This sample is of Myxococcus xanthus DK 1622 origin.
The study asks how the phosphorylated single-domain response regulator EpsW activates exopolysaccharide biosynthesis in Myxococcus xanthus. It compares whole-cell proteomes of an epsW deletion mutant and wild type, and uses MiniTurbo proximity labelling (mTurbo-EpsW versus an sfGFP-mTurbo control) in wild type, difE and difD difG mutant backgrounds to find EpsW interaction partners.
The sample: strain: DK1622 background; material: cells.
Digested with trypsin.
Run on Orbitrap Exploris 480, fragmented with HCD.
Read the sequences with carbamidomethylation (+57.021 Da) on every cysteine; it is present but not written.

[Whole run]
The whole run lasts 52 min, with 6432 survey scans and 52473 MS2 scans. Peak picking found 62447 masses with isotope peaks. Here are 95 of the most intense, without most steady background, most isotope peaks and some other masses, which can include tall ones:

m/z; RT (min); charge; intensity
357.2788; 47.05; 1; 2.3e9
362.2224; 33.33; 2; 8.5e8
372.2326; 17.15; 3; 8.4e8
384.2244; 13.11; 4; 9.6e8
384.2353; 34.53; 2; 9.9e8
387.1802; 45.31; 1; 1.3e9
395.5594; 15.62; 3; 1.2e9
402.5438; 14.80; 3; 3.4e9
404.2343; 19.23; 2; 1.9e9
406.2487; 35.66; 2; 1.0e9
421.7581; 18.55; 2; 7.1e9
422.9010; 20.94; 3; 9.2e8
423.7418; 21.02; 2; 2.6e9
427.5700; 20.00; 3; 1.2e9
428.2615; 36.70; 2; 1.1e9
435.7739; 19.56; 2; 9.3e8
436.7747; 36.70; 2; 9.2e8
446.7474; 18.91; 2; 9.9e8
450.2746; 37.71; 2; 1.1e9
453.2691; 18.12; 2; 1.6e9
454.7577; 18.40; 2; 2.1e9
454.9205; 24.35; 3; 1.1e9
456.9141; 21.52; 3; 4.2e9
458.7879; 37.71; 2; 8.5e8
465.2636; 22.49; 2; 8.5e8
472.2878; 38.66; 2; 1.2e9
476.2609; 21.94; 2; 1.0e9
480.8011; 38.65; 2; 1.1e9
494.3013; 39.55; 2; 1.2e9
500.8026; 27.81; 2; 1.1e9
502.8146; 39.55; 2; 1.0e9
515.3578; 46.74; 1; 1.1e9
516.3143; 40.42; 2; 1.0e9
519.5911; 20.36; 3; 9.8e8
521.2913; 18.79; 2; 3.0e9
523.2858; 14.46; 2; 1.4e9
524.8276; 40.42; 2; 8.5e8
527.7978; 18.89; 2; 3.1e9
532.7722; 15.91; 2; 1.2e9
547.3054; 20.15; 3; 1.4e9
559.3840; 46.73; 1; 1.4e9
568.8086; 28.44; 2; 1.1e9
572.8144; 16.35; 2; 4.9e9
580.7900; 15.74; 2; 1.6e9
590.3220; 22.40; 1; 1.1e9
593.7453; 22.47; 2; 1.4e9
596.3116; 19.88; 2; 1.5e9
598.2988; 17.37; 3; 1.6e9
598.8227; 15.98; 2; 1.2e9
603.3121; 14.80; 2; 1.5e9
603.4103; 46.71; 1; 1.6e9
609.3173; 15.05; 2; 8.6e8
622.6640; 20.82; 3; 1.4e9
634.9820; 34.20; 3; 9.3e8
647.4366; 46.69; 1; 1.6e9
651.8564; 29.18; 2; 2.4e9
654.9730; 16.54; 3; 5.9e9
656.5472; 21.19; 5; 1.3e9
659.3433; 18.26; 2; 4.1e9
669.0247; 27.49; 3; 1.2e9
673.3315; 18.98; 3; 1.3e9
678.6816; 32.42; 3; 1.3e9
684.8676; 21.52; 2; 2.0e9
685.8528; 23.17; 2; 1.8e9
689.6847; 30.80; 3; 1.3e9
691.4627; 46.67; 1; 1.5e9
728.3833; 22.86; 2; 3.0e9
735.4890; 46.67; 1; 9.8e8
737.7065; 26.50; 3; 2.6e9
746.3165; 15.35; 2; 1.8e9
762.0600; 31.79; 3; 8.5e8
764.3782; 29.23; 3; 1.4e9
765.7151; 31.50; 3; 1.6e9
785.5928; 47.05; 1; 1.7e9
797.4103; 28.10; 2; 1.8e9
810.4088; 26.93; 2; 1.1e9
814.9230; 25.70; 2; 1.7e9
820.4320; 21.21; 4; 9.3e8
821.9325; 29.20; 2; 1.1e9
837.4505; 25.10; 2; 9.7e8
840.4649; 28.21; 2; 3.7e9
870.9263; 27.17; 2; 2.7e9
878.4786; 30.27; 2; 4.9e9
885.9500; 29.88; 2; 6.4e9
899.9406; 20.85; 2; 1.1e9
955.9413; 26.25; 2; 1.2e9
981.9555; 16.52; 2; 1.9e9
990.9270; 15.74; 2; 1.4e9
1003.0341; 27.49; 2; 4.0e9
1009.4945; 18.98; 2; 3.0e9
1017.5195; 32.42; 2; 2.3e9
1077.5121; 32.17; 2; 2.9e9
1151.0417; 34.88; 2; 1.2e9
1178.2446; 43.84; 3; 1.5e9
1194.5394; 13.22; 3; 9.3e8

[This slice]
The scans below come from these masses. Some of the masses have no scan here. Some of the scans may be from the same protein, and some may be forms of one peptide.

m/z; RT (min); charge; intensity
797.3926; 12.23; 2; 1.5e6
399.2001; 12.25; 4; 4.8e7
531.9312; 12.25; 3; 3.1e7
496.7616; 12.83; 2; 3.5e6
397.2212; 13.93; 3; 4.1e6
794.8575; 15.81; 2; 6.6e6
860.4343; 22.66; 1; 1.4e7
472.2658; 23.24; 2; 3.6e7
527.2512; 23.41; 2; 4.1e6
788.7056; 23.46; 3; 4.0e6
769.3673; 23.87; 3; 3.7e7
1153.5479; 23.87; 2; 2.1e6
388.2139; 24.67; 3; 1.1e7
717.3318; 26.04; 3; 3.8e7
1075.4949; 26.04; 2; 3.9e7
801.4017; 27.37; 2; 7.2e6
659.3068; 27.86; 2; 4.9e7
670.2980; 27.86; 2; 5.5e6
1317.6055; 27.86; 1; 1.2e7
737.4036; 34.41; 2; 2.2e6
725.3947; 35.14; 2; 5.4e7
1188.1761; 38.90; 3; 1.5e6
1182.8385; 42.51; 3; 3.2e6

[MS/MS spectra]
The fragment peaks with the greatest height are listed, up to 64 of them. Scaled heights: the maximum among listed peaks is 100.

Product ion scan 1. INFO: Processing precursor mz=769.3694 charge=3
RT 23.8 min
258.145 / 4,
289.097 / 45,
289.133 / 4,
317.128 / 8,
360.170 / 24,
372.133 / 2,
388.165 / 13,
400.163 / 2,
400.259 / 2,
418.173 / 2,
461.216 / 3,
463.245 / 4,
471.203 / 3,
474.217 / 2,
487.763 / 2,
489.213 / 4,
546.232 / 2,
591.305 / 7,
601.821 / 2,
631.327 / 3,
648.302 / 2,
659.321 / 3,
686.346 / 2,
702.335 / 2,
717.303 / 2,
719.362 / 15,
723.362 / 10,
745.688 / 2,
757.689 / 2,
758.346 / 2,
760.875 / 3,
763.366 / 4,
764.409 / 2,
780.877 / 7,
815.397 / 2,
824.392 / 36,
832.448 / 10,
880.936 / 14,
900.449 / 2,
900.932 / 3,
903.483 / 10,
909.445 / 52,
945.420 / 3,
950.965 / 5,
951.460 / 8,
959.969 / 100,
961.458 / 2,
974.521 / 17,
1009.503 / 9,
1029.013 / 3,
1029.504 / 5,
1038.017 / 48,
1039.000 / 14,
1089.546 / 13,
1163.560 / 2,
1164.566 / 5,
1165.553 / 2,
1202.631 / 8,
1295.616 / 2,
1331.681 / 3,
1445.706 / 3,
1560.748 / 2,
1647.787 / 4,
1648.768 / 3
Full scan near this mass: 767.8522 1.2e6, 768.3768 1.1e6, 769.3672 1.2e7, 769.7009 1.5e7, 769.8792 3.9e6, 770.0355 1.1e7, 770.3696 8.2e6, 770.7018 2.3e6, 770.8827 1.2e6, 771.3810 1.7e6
Fragment matches:
ion	m/z
int. GVT	258.145
b3	289.097
int. CK	289.133
int. CGV	317.128
a4	360.170
b4	388.165
int. CGVT	418.173
a5	461.216
y3	463.245
b5-H2O	471.203
y8^2	487.763
b5	489.213
b6	546.232
y4	591.305
y10^2	601.821
a7	631.327
b7	659.321
y5-NH3	702.335
y5	719.362
y12^2	723.362
y20^3	745.688
prec-H2O^3	763.366
y13^2	780.877
y14^2	824.392
y6	832.448
y15^2	880.936
y16-H2O^2	900.449
y16-NH3^2	900.932
y7	903.483
y16^2	909.445
y17-H2O^2	950.965
y17-NH3^2	951.460
y17^2	959.969
y8	974.521
y18^2	1009.503
y19-H2O^2	1029.013
y19-NH3^2	1029.504
y19^2	1038.017
y9	1089.546
y10	1202.631
y11	1331.681
y12	1445.706
y13	1560.748
y14	1647.787
Putative IDs: {"ACGVTGLSDNELDAAIQQCKR": "99%"}
From: Lipoprotein (MXAN_1468, Q1DC98)

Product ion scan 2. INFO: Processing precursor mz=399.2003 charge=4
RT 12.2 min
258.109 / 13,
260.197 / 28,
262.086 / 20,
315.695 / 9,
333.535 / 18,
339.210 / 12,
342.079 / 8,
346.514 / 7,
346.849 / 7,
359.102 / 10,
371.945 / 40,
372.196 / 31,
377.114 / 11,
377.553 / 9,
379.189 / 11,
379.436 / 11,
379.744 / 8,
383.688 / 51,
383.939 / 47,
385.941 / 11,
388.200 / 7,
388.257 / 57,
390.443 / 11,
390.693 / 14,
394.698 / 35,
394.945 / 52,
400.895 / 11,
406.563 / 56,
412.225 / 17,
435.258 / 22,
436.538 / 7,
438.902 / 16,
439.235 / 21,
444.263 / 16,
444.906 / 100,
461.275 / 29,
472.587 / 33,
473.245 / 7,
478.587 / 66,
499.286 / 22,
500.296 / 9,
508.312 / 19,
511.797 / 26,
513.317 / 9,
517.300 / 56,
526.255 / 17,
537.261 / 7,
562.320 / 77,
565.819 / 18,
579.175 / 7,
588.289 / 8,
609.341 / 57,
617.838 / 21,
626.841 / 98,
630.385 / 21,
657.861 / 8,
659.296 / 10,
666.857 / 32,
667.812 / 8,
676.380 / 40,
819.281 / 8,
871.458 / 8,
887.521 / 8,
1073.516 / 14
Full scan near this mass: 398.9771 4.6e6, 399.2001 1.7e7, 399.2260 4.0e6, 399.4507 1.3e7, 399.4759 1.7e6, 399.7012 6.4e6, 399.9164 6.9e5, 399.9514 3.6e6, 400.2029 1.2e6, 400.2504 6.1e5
Fragment matches:
ion	m/z
int. EGA	258.109
y2	260.197
b2	262.086
y6^2	315.695
y9^3	339.210
b3-H2O	359.102
b3	377.114
y10^3	377.553
y7^2	379.744
y4	388.257
prec-H2O^4	394.698
prec-NH3^4	394.945
y11^3	406.563
y8-H2O^2	435.258
y8^2	444.263
y12^3	444.906
y13^3	478.587
y5-H2O	499.286
y9^2	508.312
y5	517.300
y10^2	565.819
b5	579.175
y11^2	609.341
y6	630.385
y12^2	666.857
b7-NH3	819.281
y8	887.521
Putative IDs: {"CTDSDKEKIEGAIK": "99%"}
From: Lipoprotein (MXAN_1468, Q1DC98)

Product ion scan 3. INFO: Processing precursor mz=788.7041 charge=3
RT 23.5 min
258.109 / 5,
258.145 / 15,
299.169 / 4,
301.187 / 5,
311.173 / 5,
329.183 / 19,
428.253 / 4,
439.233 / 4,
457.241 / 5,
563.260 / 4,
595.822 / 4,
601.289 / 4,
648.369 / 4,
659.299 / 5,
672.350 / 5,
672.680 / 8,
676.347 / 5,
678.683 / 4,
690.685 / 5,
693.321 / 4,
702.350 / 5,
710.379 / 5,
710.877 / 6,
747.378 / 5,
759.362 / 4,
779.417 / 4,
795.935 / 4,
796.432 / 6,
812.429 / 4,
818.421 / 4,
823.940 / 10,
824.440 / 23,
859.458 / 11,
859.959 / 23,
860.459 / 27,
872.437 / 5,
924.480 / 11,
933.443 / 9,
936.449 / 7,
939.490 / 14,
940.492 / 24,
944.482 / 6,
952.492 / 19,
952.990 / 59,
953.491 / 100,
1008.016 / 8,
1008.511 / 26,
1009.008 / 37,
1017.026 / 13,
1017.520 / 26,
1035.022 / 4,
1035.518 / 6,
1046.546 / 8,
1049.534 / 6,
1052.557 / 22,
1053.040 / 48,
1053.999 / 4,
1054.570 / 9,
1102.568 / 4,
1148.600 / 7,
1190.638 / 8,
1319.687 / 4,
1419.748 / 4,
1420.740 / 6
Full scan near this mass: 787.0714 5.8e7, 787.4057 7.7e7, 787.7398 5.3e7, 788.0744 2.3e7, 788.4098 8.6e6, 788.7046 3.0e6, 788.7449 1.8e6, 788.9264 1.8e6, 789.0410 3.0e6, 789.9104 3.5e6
Fragment matches:
ion	m/z
y4	563.260
b6	601.289
b13^2	659.299
y5	676.347
y6	747.378
b8	759.362
y7	818.421
b9	872.437
y8	933.443
y9	1046.546
Putative IDs: {"GRACGVTGLSDNELDAAIQQCK at M+1": "65%", "GRACGVTGLSDN(deam)ELDAAIQQCK": "25%"}
From: Lipoprotein (MXAN_1468, Q1DC98)

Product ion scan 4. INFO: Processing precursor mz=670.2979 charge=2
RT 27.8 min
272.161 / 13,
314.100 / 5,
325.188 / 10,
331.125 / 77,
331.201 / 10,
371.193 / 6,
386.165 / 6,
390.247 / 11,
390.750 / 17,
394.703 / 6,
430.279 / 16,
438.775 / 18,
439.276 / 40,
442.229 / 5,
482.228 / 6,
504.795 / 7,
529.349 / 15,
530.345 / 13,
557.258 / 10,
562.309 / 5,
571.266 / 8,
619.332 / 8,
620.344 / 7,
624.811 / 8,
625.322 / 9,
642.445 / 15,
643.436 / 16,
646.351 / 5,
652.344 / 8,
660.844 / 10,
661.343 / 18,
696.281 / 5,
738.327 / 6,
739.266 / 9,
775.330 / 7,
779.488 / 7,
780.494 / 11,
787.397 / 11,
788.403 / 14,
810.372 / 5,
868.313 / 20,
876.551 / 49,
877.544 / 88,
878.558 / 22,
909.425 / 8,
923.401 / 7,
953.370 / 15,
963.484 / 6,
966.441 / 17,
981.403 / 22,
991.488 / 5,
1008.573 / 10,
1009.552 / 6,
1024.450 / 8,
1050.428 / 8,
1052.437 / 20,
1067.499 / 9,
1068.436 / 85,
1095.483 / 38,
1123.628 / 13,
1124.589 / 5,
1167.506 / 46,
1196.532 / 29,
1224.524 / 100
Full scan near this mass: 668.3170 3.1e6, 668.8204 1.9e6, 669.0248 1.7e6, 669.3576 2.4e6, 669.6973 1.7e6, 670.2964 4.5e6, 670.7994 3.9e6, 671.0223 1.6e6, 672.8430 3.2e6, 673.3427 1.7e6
Fragment matches:
ion	m/z
b3	272.161
y7	868.313
b9	966.441
y8	981.403
y9-H2O	1050.428
y9	1068.436
b10	1095.483
y10	1167.506
a11	1196.532
b11	1224.524
Putative IDs: {"TAVSLEDLDEEP plus a sodium ion in place of a proton (+21.982 Da), site not determined": "90%"}
From: Lipoprotein (MXAN_1468, Q1DC98)

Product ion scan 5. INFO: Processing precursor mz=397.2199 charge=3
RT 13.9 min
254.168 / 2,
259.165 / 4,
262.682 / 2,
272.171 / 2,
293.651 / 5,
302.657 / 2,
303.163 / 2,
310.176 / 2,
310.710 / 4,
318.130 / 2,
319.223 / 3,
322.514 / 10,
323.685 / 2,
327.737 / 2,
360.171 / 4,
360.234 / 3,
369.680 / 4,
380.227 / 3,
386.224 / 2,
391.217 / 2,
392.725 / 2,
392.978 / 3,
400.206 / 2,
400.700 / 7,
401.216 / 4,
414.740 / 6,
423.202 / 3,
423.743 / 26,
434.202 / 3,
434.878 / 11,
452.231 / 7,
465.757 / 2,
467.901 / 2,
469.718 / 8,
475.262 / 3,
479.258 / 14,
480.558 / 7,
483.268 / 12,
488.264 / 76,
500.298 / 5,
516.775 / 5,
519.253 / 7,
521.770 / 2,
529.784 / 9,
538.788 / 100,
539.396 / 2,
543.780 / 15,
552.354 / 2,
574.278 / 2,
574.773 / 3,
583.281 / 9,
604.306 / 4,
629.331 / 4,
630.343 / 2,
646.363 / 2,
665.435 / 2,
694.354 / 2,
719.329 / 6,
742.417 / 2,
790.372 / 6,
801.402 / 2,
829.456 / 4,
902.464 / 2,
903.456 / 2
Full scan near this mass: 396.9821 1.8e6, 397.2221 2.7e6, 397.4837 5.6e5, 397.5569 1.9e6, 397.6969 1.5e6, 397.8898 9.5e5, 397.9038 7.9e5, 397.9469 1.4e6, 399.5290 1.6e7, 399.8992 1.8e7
Fragment matches:
ion	m/z
y4^2	259.165
int. TES	318.130
y5^2	323.685
y6^2	380.227
prec-H2O^3	391.217
y7-H2O^2	414.740
y7^2	423.743
y8-H2O^2	479.258
y8^2	488.264
y4-NH3	500.298
y9-H2O^2	529.784
y9^2	538.788
y5-NH3	629.331
y5	646.363
y6-NH3	742.417
y7-NH3	829.456
Putative IDs: {"LTESLEVSRR": "90%"}
From: Oxidoreductase, aldo/keto reductase family (MXAN_0391, Q1DFB1)

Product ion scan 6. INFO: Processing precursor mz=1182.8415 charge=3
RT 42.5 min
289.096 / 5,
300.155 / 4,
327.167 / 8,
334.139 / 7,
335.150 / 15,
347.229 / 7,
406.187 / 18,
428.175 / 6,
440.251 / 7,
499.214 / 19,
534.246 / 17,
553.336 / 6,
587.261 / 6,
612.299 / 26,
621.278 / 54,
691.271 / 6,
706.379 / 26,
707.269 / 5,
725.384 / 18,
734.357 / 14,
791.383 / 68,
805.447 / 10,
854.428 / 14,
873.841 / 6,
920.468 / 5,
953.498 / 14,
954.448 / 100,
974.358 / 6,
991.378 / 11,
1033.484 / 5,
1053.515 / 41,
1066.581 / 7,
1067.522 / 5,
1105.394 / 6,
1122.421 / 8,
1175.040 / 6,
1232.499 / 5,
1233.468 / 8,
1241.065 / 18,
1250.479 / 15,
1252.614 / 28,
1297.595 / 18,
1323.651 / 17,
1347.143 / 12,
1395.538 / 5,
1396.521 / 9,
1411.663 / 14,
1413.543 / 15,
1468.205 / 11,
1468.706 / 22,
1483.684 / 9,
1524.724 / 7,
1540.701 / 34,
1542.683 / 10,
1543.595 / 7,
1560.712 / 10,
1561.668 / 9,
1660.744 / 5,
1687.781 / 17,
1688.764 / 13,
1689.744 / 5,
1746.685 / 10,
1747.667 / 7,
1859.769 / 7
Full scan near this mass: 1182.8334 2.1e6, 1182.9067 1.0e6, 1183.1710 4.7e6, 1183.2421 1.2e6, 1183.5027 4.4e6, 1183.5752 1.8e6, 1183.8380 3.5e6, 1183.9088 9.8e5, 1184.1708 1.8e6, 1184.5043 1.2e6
Fragment matches:
ion	m/z
int. GCA	289.096
int. GEL	300.155
int. FGE	334.139
y2	335.150
y3	406.187
y4	534.246
y5	621.278
b6	691.271
y6	734.357
y7	791.383
y8	954.448
b9-NH3	974.358
b9	991.378
y9	1053.515
b10-NH3	1105.394
b10	1122.421
b11	1250.479
y11	1252.614
y12	1323.651
b12-H2O	1395.538
b12-NH3	1396.521
b12	1413.543
y13	1483.684
y14	1540.701
b13-NH3	1543.595
y15	1687.781
b15	1746.685
b16	1859.769
Putative IDs: {"VNTCSEGNEMQYFGELFGCAAQVYGLSQACR": "99%"}
From: Lipoprotein (MXAN_1468, Q1DC98)

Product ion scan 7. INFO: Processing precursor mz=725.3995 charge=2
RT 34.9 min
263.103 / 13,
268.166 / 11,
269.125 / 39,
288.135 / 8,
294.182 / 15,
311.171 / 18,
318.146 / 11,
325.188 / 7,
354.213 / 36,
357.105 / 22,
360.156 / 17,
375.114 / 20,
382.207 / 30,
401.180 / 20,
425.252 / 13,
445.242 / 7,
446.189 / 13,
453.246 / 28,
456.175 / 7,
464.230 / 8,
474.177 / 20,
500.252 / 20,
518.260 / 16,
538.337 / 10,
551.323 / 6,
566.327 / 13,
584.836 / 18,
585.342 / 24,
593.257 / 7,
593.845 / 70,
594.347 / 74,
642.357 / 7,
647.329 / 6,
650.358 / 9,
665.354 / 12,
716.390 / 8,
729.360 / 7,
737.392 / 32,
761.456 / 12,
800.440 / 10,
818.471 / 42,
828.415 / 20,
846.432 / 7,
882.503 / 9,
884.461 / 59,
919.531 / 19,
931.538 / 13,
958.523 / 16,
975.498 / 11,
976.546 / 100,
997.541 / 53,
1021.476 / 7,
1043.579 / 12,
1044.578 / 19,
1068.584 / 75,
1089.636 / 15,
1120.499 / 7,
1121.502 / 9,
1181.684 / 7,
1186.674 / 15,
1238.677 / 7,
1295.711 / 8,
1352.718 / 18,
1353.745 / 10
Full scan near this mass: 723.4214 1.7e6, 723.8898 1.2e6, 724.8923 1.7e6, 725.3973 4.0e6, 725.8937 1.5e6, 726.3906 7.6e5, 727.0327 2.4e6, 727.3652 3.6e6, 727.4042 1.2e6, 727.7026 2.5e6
Fragment matches: nothing assigned
Putative IDs: unassigned
Part of the spectrum fits: FDPIGTGPLGTVFK, charge 2, m/z 724.89; its peaks: b2 263.103, y2 294.182, b3 360.156, y5 551.323, y7 761.456, y9 919.531, y10 976.546, y11 1089.636

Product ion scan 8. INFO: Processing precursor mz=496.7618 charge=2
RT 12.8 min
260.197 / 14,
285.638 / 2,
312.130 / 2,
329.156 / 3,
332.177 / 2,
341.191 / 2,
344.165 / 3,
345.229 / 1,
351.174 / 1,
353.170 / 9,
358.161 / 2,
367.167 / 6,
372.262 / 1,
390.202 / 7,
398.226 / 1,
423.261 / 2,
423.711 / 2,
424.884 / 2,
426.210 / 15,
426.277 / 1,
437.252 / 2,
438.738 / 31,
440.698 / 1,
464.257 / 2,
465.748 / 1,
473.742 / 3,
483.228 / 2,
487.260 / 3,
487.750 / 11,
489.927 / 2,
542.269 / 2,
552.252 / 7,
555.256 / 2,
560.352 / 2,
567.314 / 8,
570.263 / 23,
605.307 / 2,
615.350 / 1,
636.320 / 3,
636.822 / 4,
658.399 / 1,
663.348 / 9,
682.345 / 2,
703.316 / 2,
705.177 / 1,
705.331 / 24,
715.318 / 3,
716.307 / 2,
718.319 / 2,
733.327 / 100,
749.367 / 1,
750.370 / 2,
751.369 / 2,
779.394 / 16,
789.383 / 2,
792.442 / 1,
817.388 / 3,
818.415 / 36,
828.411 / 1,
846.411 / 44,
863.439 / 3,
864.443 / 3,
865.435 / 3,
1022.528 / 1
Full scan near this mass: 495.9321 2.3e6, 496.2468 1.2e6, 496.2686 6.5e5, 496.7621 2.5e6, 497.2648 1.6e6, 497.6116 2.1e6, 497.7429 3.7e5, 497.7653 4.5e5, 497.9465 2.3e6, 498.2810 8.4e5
Fragment matches: nothing assigned
Putative IDs: no confident match

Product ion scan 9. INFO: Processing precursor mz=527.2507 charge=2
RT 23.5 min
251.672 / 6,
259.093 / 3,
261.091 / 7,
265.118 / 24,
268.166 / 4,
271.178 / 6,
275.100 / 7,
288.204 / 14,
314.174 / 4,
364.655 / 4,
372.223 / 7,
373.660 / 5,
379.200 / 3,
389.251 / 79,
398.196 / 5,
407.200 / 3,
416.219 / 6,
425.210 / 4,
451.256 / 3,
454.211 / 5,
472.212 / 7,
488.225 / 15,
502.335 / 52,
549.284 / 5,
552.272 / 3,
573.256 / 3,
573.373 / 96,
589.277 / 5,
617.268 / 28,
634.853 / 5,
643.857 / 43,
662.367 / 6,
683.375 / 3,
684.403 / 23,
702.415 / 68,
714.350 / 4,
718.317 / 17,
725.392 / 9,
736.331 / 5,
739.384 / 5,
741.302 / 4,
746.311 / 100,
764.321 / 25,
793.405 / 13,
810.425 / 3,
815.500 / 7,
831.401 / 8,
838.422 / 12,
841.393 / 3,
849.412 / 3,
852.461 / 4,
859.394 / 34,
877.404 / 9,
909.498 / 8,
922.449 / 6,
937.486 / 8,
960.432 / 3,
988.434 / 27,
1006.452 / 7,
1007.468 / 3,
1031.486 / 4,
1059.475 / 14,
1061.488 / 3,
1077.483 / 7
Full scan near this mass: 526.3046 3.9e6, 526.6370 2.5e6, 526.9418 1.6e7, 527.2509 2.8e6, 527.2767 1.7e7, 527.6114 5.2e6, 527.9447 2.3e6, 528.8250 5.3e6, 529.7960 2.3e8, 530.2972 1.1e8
Fragment matches:
ion	m/z
b2	261.091
y2-NH3	271.178
y2	288.204
y3-NH3	372.223
y3	389.251
y4	549.284
y5	662.367
y6	793.405
y7	922.449
Putative IDs: {"MEMLCTLR": "99%"}
From: DUF1877 domain-containing protein (MXAN_1109, Q1DDA4)
Probable second peptide in the scan: EYGREEIEAITLR, charge 3, m/z 526.94; its peaks: y4 502.335, y5 573.373, y6 702.415, b6 764.321, y7 815.500, b7 877.404, b8 1006.452, b9 1077.483

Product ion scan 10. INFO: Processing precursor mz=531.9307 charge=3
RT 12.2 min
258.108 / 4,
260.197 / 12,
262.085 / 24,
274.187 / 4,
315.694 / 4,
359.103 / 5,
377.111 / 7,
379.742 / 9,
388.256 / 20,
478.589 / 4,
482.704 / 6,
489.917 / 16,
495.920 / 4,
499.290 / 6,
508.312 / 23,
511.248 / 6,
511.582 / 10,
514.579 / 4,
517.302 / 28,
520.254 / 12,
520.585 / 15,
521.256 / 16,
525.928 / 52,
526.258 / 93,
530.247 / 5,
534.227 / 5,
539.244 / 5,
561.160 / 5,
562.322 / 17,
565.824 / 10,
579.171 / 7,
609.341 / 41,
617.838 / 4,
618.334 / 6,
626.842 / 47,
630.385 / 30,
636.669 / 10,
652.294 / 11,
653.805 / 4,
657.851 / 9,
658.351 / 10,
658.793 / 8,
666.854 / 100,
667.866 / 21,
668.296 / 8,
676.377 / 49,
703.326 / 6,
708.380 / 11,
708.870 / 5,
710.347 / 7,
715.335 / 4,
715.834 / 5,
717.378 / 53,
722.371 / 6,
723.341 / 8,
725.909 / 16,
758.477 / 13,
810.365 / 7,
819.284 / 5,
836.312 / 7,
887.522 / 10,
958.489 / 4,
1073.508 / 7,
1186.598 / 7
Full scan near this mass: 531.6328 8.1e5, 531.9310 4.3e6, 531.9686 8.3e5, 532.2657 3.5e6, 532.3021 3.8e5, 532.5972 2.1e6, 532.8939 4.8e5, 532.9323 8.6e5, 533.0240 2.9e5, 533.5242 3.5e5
Same neutral mass as scan 2, in a different charge state and at about the same time. Recurring here: scan 2's y6^2, y7^2, y8, y9^2, y10^2, y11^2, y12^2 and y13^3.
Fragment matches:
ion	m/z
int. EGA	258.108
y2	260.197
b2	262.085
y6^2	315.694
b3-H2O	359.103
b3	377.111
y7^2	379.742
y4	388.256
y13^3	478.589
b8^2	482.704
y5-H2O	499.290
y9^2	508.312
y5	517.302
prec-H2O^3	525.928
prec-NH3^3	526.258
b9-H2O^2	530.247
b9^2	539.244
b5-H2O	561.160
y10^2	565.824
b5	579.171
y11^2	609.341
y6	630.385
y12-H2O^2	657.851
y12-H2O^2 M+1	658.351
b12-H2O^2	658.793
y12^2	666.854
y13-H2O^2	708.380
y13-NH3^2	708.870
b13-H2O^2	715.335
b13-NH3^2	715.834
y13^2	717.378
y7	758.477
b7-NH3	819.284
b7	836.312
y8	887.522
Putative IDs: {"CTDSDKEKIEGAIK": "99%"}
From: Lipoprotein (MXAN_1468, Q1DC98)

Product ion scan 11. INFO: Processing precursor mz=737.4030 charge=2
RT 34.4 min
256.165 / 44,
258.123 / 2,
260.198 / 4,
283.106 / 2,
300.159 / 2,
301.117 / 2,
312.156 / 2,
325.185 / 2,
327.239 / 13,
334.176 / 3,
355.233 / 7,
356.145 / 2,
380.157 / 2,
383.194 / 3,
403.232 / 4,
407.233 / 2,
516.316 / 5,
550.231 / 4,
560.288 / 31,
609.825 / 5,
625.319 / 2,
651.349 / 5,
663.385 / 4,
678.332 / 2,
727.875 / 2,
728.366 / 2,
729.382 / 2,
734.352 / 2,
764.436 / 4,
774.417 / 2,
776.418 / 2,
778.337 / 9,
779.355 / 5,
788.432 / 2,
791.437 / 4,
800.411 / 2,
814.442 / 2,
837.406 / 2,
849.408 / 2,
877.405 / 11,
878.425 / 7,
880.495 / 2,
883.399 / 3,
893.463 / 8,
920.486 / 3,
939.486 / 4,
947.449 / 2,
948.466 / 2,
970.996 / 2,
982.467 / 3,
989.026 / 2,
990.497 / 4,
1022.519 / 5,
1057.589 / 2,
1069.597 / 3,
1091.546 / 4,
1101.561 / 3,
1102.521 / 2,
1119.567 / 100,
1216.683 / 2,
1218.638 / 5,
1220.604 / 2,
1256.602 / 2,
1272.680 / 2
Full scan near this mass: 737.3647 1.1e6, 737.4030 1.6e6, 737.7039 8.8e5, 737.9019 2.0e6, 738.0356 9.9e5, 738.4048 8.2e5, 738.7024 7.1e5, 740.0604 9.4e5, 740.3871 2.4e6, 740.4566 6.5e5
Fragment matches:
ion	m/z
b3	256.165
a4	327.239
b4	355.233
int. PEE	356.145
y9^2	560.288
y10^2	609.825
y5	651.349
y6	764.436
y7	893.463
y8	1022.519
y9-H2O	1101.561
y9-NH3	1102.521
y9	1119.567
y10	1218.638
Putative IDs: {"VGVVPEELSLFER": "99%"}
From: ABC transporter, ATP-binding protein (MXAN_1377, Q1DCI9)

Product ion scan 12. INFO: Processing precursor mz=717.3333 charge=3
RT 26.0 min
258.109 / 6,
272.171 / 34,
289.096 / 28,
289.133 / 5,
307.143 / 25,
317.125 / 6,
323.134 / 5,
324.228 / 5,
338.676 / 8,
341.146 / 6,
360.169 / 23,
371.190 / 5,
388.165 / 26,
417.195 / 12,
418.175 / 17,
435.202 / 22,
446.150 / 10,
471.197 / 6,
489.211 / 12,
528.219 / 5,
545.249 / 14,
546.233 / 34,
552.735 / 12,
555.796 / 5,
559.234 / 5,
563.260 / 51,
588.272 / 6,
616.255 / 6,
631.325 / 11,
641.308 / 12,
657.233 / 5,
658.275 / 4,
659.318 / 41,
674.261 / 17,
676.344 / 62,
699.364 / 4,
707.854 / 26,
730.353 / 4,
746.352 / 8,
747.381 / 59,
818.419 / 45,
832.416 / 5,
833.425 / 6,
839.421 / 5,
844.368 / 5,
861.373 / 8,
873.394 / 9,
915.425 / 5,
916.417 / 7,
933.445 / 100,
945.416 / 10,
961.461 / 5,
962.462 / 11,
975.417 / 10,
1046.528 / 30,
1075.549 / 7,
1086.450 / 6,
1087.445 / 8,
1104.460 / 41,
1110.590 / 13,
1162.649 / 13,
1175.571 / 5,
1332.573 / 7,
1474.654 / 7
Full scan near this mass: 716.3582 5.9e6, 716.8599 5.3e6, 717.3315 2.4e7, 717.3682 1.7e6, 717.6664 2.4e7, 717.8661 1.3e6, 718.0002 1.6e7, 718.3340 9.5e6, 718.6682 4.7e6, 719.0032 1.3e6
Compared with scan 1, the neutral mass is about 156.11 Da lighter. Shared peaks include that scan's b3, b4, b5, b6 and b7. Moved by the same mass: that scan's y3 to 307.143 (y2 here), y4 to 435.202 (y3 here), y5 to 563.260 (y4 here), y6 to 676.344 (y5 here), y7 to 747.381 (y6 here).
Fragment matches:
ion	m/z
int. DAA	258.109
b3	289.096
y2-H2O	289.133
y2	307.143
int. CGV	317.125
y5^2	338.676
a4	360.169
int. LDAA	371.190
b4	388.165
y3-NH3	418.175
y3	435.202
int. SDNE	446.150
b5-H2O	471.197
b5	489.211
b6-H2O	528.219
y4-H2O	545.249
b6	546.233
y4	563.260
a7	631.325
b7-H2O	641.308
b7	659.318
y5	676.344
y6-NH3	730.353
b8	746.352
y6	747.381
y7	818.419
b9	861.373
y8-NH3	916.417
y8	933.445
b10	975.417
y9	1046.528
b11-H2O	1086.450
b11-NH3	1087.445
b11	1104.460
y10	1175.571
b13	1332.573
b15	1474.654
Putative IDs: {"ACGVTGLSDNELDAAIQQCK": "99%"}
From: Lipoprotein (MXAN_1468, Q1DC98)

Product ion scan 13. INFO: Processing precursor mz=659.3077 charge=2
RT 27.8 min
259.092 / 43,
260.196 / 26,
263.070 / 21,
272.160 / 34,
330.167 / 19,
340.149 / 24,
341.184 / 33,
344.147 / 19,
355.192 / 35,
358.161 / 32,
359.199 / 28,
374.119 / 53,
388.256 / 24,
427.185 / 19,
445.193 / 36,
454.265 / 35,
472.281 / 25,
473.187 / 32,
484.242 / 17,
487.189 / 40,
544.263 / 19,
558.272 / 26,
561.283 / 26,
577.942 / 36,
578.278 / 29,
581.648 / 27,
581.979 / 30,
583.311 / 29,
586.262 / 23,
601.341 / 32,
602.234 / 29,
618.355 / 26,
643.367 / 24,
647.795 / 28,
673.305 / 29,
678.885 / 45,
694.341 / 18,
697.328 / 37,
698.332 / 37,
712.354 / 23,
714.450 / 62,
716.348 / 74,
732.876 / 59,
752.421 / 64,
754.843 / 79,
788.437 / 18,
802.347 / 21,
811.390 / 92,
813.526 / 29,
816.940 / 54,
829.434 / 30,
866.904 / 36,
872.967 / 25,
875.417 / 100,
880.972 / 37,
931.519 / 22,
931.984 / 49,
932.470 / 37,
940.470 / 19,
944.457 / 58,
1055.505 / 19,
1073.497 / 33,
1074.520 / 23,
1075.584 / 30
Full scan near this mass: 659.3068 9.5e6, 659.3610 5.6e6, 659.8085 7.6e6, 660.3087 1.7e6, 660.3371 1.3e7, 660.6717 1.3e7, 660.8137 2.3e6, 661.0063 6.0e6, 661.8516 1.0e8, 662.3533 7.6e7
Relative to scan 4, the neutral mass is about 21.98 Da lighter. The peaks in common include scan 4's b3. Moved by the same mass: that scan's b9 to 944.457, b10 to 1073.497.
Fragment matches:
ion	m/z
b3	272.160
b4-H2O	341.184
b4	359.199
b5-H2O	454.265
b5	472.281
b6-H2O	583.311
b7-H2O	698.332
b7	716.348
b8	829.434
b9	944.457
b10-H2O	1055.505
b10	1073.497
Putative IDs: {"TAVSLEDLDEEP": "99%"}
From: Lipoprotein (MXAN_1468, Q1DC98)

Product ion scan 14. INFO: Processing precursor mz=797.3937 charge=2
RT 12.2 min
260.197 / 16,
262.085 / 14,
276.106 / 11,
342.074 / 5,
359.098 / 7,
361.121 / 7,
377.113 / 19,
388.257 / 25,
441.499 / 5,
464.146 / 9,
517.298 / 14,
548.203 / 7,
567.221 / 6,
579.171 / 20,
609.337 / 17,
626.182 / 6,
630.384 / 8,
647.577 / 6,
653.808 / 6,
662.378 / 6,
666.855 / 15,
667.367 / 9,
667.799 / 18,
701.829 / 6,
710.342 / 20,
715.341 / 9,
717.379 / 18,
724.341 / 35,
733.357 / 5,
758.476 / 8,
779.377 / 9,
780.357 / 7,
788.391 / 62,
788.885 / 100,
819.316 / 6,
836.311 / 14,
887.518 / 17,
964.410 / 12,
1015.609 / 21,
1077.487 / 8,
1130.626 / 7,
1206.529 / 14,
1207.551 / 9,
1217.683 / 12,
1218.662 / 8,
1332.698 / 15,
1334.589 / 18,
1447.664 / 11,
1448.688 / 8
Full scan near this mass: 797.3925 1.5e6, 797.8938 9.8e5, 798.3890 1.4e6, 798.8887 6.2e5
The same neutral mass as scan 2, at another charge and at about the same time. Shared peaks include that scan's b5, y2, y4, y5, y6, y8, y11^2 and y12^2.
Fragment matches:
ion	m/z
y2	260.197
b2	262.085
b3-H2O	359.098
b3	377.113
y4	388.257
b4	464.146
y5	517.298
b5	579.171
y11^2	609.337
y6	630.384
y12^2	666.855
b12^2	667.799
b13-H2O^2	715.341
y13^2	717.379
b13^2	724.341
y7	758.476
prec-H2O^2	788.391
prec-NH3^2	788.885
b7	836.311
y8	887.518
b8	964.410
y9	1015.609
b9	1077.487
b10	1206.529
y11	1217.683
y12	1332.698
b12	1334.589
b13	1447.664
Putative IDs: {"CTDSDKEKIEGAIK": "99%"}
From: Lipoprotein (MXAN_1468, Q1DC98)

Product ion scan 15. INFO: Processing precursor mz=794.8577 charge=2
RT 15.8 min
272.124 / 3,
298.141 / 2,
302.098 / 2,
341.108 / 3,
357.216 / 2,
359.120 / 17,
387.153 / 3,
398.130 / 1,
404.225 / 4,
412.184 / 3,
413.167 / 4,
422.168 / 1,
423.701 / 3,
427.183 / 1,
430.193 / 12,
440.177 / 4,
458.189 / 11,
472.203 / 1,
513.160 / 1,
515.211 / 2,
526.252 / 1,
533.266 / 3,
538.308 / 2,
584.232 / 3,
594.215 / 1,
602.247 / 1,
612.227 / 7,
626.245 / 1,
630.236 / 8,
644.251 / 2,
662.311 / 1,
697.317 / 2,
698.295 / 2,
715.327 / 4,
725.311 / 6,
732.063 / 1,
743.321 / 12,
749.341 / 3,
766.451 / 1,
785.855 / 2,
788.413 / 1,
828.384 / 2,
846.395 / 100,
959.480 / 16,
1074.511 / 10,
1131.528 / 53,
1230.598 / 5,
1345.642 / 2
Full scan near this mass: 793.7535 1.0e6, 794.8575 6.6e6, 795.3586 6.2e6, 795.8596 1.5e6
Fragment matches:
ion	m/z
int. DVG	272.124
int. GED	302.098
b4-H2O	341.108
b4	359.120
int. DVGD	387.153
y4	404.225
y8^2	423.701
a5	430.193
b5-H2O	440.177
b5	458.189
b6	515.211
y5	533.266
b7-H2O	612.227
b7	630.236
y6	662.311
a8	715.327
b8-H2O	725.311
b8	743.321
y7	749.341
prec-H2O^2	785.855
y8-H2O	828.384
y8	846.395
y9	959.480
y10	1074.511
y11	1131.528
y12	1230.598
Putative IDs: {"GGEDVGDIPSEEGTAR": "99%"}
From: DUF1877 domain-containing protein (MXAN_1109, Q1DDA4)

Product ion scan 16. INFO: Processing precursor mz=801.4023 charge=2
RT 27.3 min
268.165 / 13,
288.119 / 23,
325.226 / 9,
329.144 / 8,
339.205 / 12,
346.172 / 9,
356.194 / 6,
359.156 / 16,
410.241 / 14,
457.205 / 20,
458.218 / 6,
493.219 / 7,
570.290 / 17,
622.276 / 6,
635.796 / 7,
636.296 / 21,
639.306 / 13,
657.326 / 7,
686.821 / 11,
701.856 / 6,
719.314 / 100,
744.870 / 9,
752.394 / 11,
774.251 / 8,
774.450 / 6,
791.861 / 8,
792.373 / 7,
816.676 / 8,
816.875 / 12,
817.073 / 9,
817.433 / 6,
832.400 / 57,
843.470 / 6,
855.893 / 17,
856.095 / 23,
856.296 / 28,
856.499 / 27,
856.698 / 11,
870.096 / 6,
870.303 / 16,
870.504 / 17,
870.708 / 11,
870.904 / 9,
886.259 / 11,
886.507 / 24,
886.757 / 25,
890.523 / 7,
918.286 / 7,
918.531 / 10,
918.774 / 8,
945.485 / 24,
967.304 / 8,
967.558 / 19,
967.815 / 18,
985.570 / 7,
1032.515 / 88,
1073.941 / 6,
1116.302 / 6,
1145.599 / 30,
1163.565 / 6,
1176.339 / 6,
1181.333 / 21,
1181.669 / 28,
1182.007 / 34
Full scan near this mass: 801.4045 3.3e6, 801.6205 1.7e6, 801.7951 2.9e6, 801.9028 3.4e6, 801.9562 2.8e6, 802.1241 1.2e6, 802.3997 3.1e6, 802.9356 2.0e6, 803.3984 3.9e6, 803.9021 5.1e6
Fragment matches:
ion	m/z
b3	329.144
int. NQL	356.194
b4	457.205
y4	493.219
b5	570.290
b6-H2O	639.306
b6	657.326
y6	719.314
b7-H2O	752.394
y7	832.400
y8	945.485
y9	1032.515
y10	1145.599
Putative IDs: {"DVNQLSILPETCGR": "99%"}
From: DUF1302 domain-containing protein (MXAN_2659, Q1D8Z5)

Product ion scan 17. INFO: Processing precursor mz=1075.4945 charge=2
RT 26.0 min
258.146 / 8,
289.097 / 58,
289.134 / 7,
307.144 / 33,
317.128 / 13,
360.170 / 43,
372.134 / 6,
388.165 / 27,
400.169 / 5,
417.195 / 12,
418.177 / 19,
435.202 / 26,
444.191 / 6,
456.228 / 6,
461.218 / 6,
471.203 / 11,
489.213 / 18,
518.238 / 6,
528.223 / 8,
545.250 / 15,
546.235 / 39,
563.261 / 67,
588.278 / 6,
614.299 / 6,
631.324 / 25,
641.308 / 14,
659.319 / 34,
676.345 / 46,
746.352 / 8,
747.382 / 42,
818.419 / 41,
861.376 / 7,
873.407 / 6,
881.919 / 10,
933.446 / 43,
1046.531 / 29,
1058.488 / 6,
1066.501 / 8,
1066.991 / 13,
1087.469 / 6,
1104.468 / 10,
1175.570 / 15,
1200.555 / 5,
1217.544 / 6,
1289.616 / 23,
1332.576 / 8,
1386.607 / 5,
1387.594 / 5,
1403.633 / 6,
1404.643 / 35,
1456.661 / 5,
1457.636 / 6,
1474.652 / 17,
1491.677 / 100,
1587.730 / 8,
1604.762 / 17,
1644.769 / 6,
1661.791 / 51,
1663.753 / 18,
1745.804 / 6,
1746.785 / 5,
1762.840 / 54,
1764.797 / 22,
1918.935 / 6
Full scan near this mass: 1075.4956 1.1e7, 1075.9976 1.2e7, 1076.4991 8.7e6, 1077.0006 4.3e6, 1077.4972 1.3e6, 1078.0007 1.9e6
The same neutral mass as scan 12, in a different charge state and at about the same time. The peaks in common include scan 12's y3, y4, y5, y6, y7, y8, y9 and y10.
Fragment matches:
ion	m/z
int. GVT	258.146
b3	289.097
y2-H2O	289.134
y2	307.144
int. CGV	317.128
a4	360.170
b4	388.165
y3-H2O	417.195
y3-NH3	418.177
y3	435.202
a5	461.218
b5-H2O	471.203
b5	489.213
a6	518.238
b6-H2O	528.223
y4-H2O	545.250
b6	546.235
y4	563.261
a7	631.324
b7-H2O	641.308
b7	659.319
y5	676.345
b8	746.352
y6	747.382
y7	818.419
b9	861.376
y16-NH3^2	873.407
y16^2	881.919
y8	933.446
y9	1046.531
prec-H2O^2	1066.501
prec-NH3^2	1066.991
b11	1104.468
y10	1175.570
b12	1217.544
y11	1289.616
b13	1332.576
y12	1404.643
b15	1474.652
y13	1491.677
b16	1587.730
y14	1604.762
y15-NH3	1644.769
y15	1661.791
y16-NH3	1745.804
y16	1762.840
y18	1918.935
Putative IDs: {"ACGVTGLSDNELDAAIQQCK": "99%"}
From: Lipoprotein (MXAN_1468, Q1DC98)

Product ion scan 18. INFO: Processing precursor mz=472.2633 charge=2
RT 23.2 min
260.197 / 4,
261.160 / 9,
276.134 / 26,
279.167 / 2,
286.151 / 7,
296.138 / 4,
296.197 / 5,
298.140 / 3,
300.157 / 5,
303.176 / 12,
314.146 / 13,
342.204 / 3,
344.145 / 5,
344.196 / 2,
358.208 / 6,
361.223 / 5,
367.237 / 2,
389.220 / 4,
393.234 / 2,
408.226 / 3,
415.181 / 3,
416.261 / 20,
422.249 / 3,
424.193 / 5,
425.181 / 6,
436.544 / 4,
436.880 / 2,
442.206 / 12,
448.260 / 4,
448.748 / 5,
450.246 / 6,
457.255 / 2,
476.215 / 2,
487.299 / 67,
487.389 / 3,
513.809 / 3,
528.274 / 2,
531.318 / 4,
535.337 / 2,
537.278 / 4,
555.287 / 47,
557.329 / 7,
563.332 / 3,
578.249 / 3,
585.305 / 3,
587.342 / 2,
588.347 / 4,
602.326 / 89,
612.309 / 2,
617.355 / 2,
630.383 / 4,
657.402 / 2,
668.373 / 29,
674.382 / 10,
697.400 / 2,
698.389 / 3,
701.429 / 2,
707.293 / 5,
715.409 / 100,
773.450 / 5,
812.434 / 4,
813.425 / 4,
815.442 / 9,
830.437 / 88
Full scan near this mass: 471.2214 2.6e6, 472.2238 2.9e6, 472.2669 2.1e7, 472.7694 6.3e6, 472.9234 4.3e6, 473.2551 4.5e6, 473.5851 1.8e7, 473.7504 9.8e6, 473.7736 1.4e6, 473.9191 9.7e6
Fragment matches:
ion	m/z
y2-NH3	286.151
int. LDA	300.157
y2	303.176
b3	342.204
y6^2	358.208
y3	416.261
y4	487.299
y5-NH3	585.305
y5	602.326
y6-H2O	697.400
y6-NH3	698.389
y6	715.409
Putative IDs: {"DLLDALQR": "98%"}
From: Serine/threonine kinase PKN8 (pkn8, Q1DBL2)

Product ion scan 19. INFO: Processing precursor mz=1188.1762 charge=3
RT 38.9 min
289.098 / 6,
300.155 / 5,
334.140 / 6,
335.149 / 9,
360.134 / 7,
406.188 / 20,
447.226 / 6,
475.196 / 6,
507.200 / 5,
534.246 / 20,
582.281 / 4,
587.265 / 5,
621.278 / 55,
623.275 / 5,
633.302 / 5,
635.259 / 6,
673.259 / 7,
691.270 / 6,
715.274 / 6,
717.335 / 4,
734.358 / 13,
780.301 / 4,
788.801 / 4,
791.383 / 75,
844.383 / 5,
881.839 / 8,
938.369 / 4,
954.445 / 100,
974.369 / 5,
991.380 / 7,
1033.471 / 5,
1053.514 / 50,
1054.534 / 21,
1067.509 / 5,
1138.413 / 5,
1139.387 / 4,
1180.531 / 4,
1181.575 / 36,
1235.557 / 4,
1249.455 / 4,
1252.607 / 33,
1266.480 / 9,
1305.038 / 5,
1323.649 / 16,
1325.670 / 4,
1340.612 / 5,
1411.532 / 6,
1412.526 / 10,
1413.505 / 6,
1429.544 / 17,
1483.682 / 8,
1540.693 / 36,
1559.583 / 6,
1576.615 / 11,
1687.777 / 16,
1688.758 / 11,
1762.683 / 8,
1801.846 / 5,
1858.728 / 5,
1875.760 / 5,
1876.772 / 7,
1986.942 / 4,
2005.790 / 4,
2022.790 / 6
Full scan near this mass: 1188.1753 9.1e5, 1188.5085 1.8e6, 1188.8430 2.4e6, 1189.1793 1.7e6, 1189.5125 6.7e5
Against scan 6, the neutral mass is about 16.00 Da heavier. Shared peaks include scan 6's y7, y8, y9, y11, y12, y13, y14 and y15. Moved by the same mass: that scan's b10 to 1138.413, b11 to 1266.480, b12 to 1429.544, b15 to 1762.683, b16 to 1875.760.
Fragment matches:
ion	m/z
int. GCA	289.098
int. GEL	300.155
int. FGE	334.140
y2	335.149
int. QAC	360.134
y3	406.188
int. FGEL	447.226
b4	475.196
y4	534.246
y10-H2O^2	582.281
y5	621.278
b6-H2O	673.259
b6	691.270
y6-NH3	717.335
y6	734.358
y7	791.383
y15^2	844.383
y8	954.445
b9-NH3	974.369
b9	991.380
y9	1053.514
y19^2	1067.509
b10	1138.413
y10	1181.575
b11-NH3	1249.455
y11	1252.607
b11	1266.480
y12	1323.649
b12-H2O	1411.532
b12-NH3	1412.526
b12	1429.544
y13	1483.682
y14	1540.693
b13-NH3	1559.583
b13	1576.615
y15	1687.777
b15	1762.683
b16-NH3	1858.728
b16	1875.760
b16 M+1	1876.772
y18	1986.942
b17-NH3	2005.790
b17	2022.790
Putative IDs: {"VNTCSEGNEM(ox)QYFGELFGCAAQVYGLSQACR": "99%"}
From: Lipoprotein (MXAN_1468, Q1DC98)

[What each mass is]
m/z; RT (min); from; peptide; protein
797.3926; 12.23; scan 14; CTDSDKEKIEGAIK; Lipoprotein (Q1DC98)
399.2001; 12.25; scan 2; CTDSDKEKIEGAIK; Lipoprotein (Q1DC98)
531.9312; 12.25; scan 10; CTDSDKEKIEGAIK; Lipoprotein (Q1DC98)
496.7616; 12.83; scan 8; unlabelled; -
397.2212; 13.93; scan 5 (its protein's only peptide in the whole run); LTESLEVSRR; Oxidoreductase, aldo/keto reductase family (Q1DFB1) (rests on one peptide)
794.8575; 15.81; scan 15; GGEDVGDIPSEEGTAR; DUF1877 domain-containing protein (Q1DDA4)
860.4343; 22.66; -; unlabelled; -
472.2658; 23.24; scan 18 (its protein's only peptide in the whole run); DLLDALQR; pkn8 (rests on one peptide)
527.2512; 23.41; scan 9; MEMLCTLR; DUF1877 domain-containing protein (Q1DDA4)
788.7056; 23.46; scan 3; GRACGVTGLSDNELDAAIQQCK at M+1 (uncertain); Lipoprotein (Q1DC98)
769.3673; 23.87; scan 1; ACGVTGLSDNELDAAIQQCKR; Lipoprotein (Q1DC98)
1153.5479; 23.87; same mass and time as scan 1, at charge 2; ACGVTGLSDNELDAAIQQCKR; Lipoprotein (Q1DC98)
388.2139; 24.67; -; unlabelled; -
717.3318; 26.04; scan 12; ACGVTGLSDNELDAAIQQCK; Lipoprotein (Q1DC98)
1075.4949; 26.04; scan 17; ACGVTGLSDNELDAAIQQCK; Lipoprotein (Q1DC98)
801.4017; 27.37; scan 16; DVNQLSILPETCGR; DUF1302 domain-containing protein (Q1D8Z5)
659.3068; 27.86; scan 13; TAVSLEDLDEEP; Lipoprotein (Q1DC98)
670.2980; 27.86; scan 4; TAVSLEDLDEEP + a sodium ion in place of a proton (+21.982 Da) (site open); Lipoprotein (Q1DC98)
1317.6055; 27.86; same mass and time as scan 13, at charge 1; TAVSLEDLDEEP; Lipoprotein (Q1DC98)
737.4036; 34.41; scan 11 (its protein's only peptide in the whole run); VGVVPEELSLFER; ABC transporter, ATP-binding protein (Q1DCI9) (rests on one peptide)
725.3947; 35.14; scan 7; unlabelled; -
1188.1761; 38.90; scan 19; VNTCSEGNEM(ox)QYFGELFGCAAQVYGLSQACR; Lipoprotein (Q1DC98)
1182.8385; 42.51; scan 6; VNTCSEGNEMQYFGELFGCAAQVYGLSQACR; Lipoprotein (Q1DC98)

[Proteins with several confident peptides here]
- Scans 1, 2, 3, 4, 6, 10, 12, 13, 14, 17 and 19: 6 peptides of Lipoprotein (MXAN_1468, Q1DC98). These scans cover residues 42-64, 69-82 and 87-129 of its 129 residues.
- Scans 9 and 15: 2 peptides of DUF1877 domain-containing protein (MXAN_1109, Q1DDA4). These scans cover residues 1-8 and 76-91 of its 171 residues.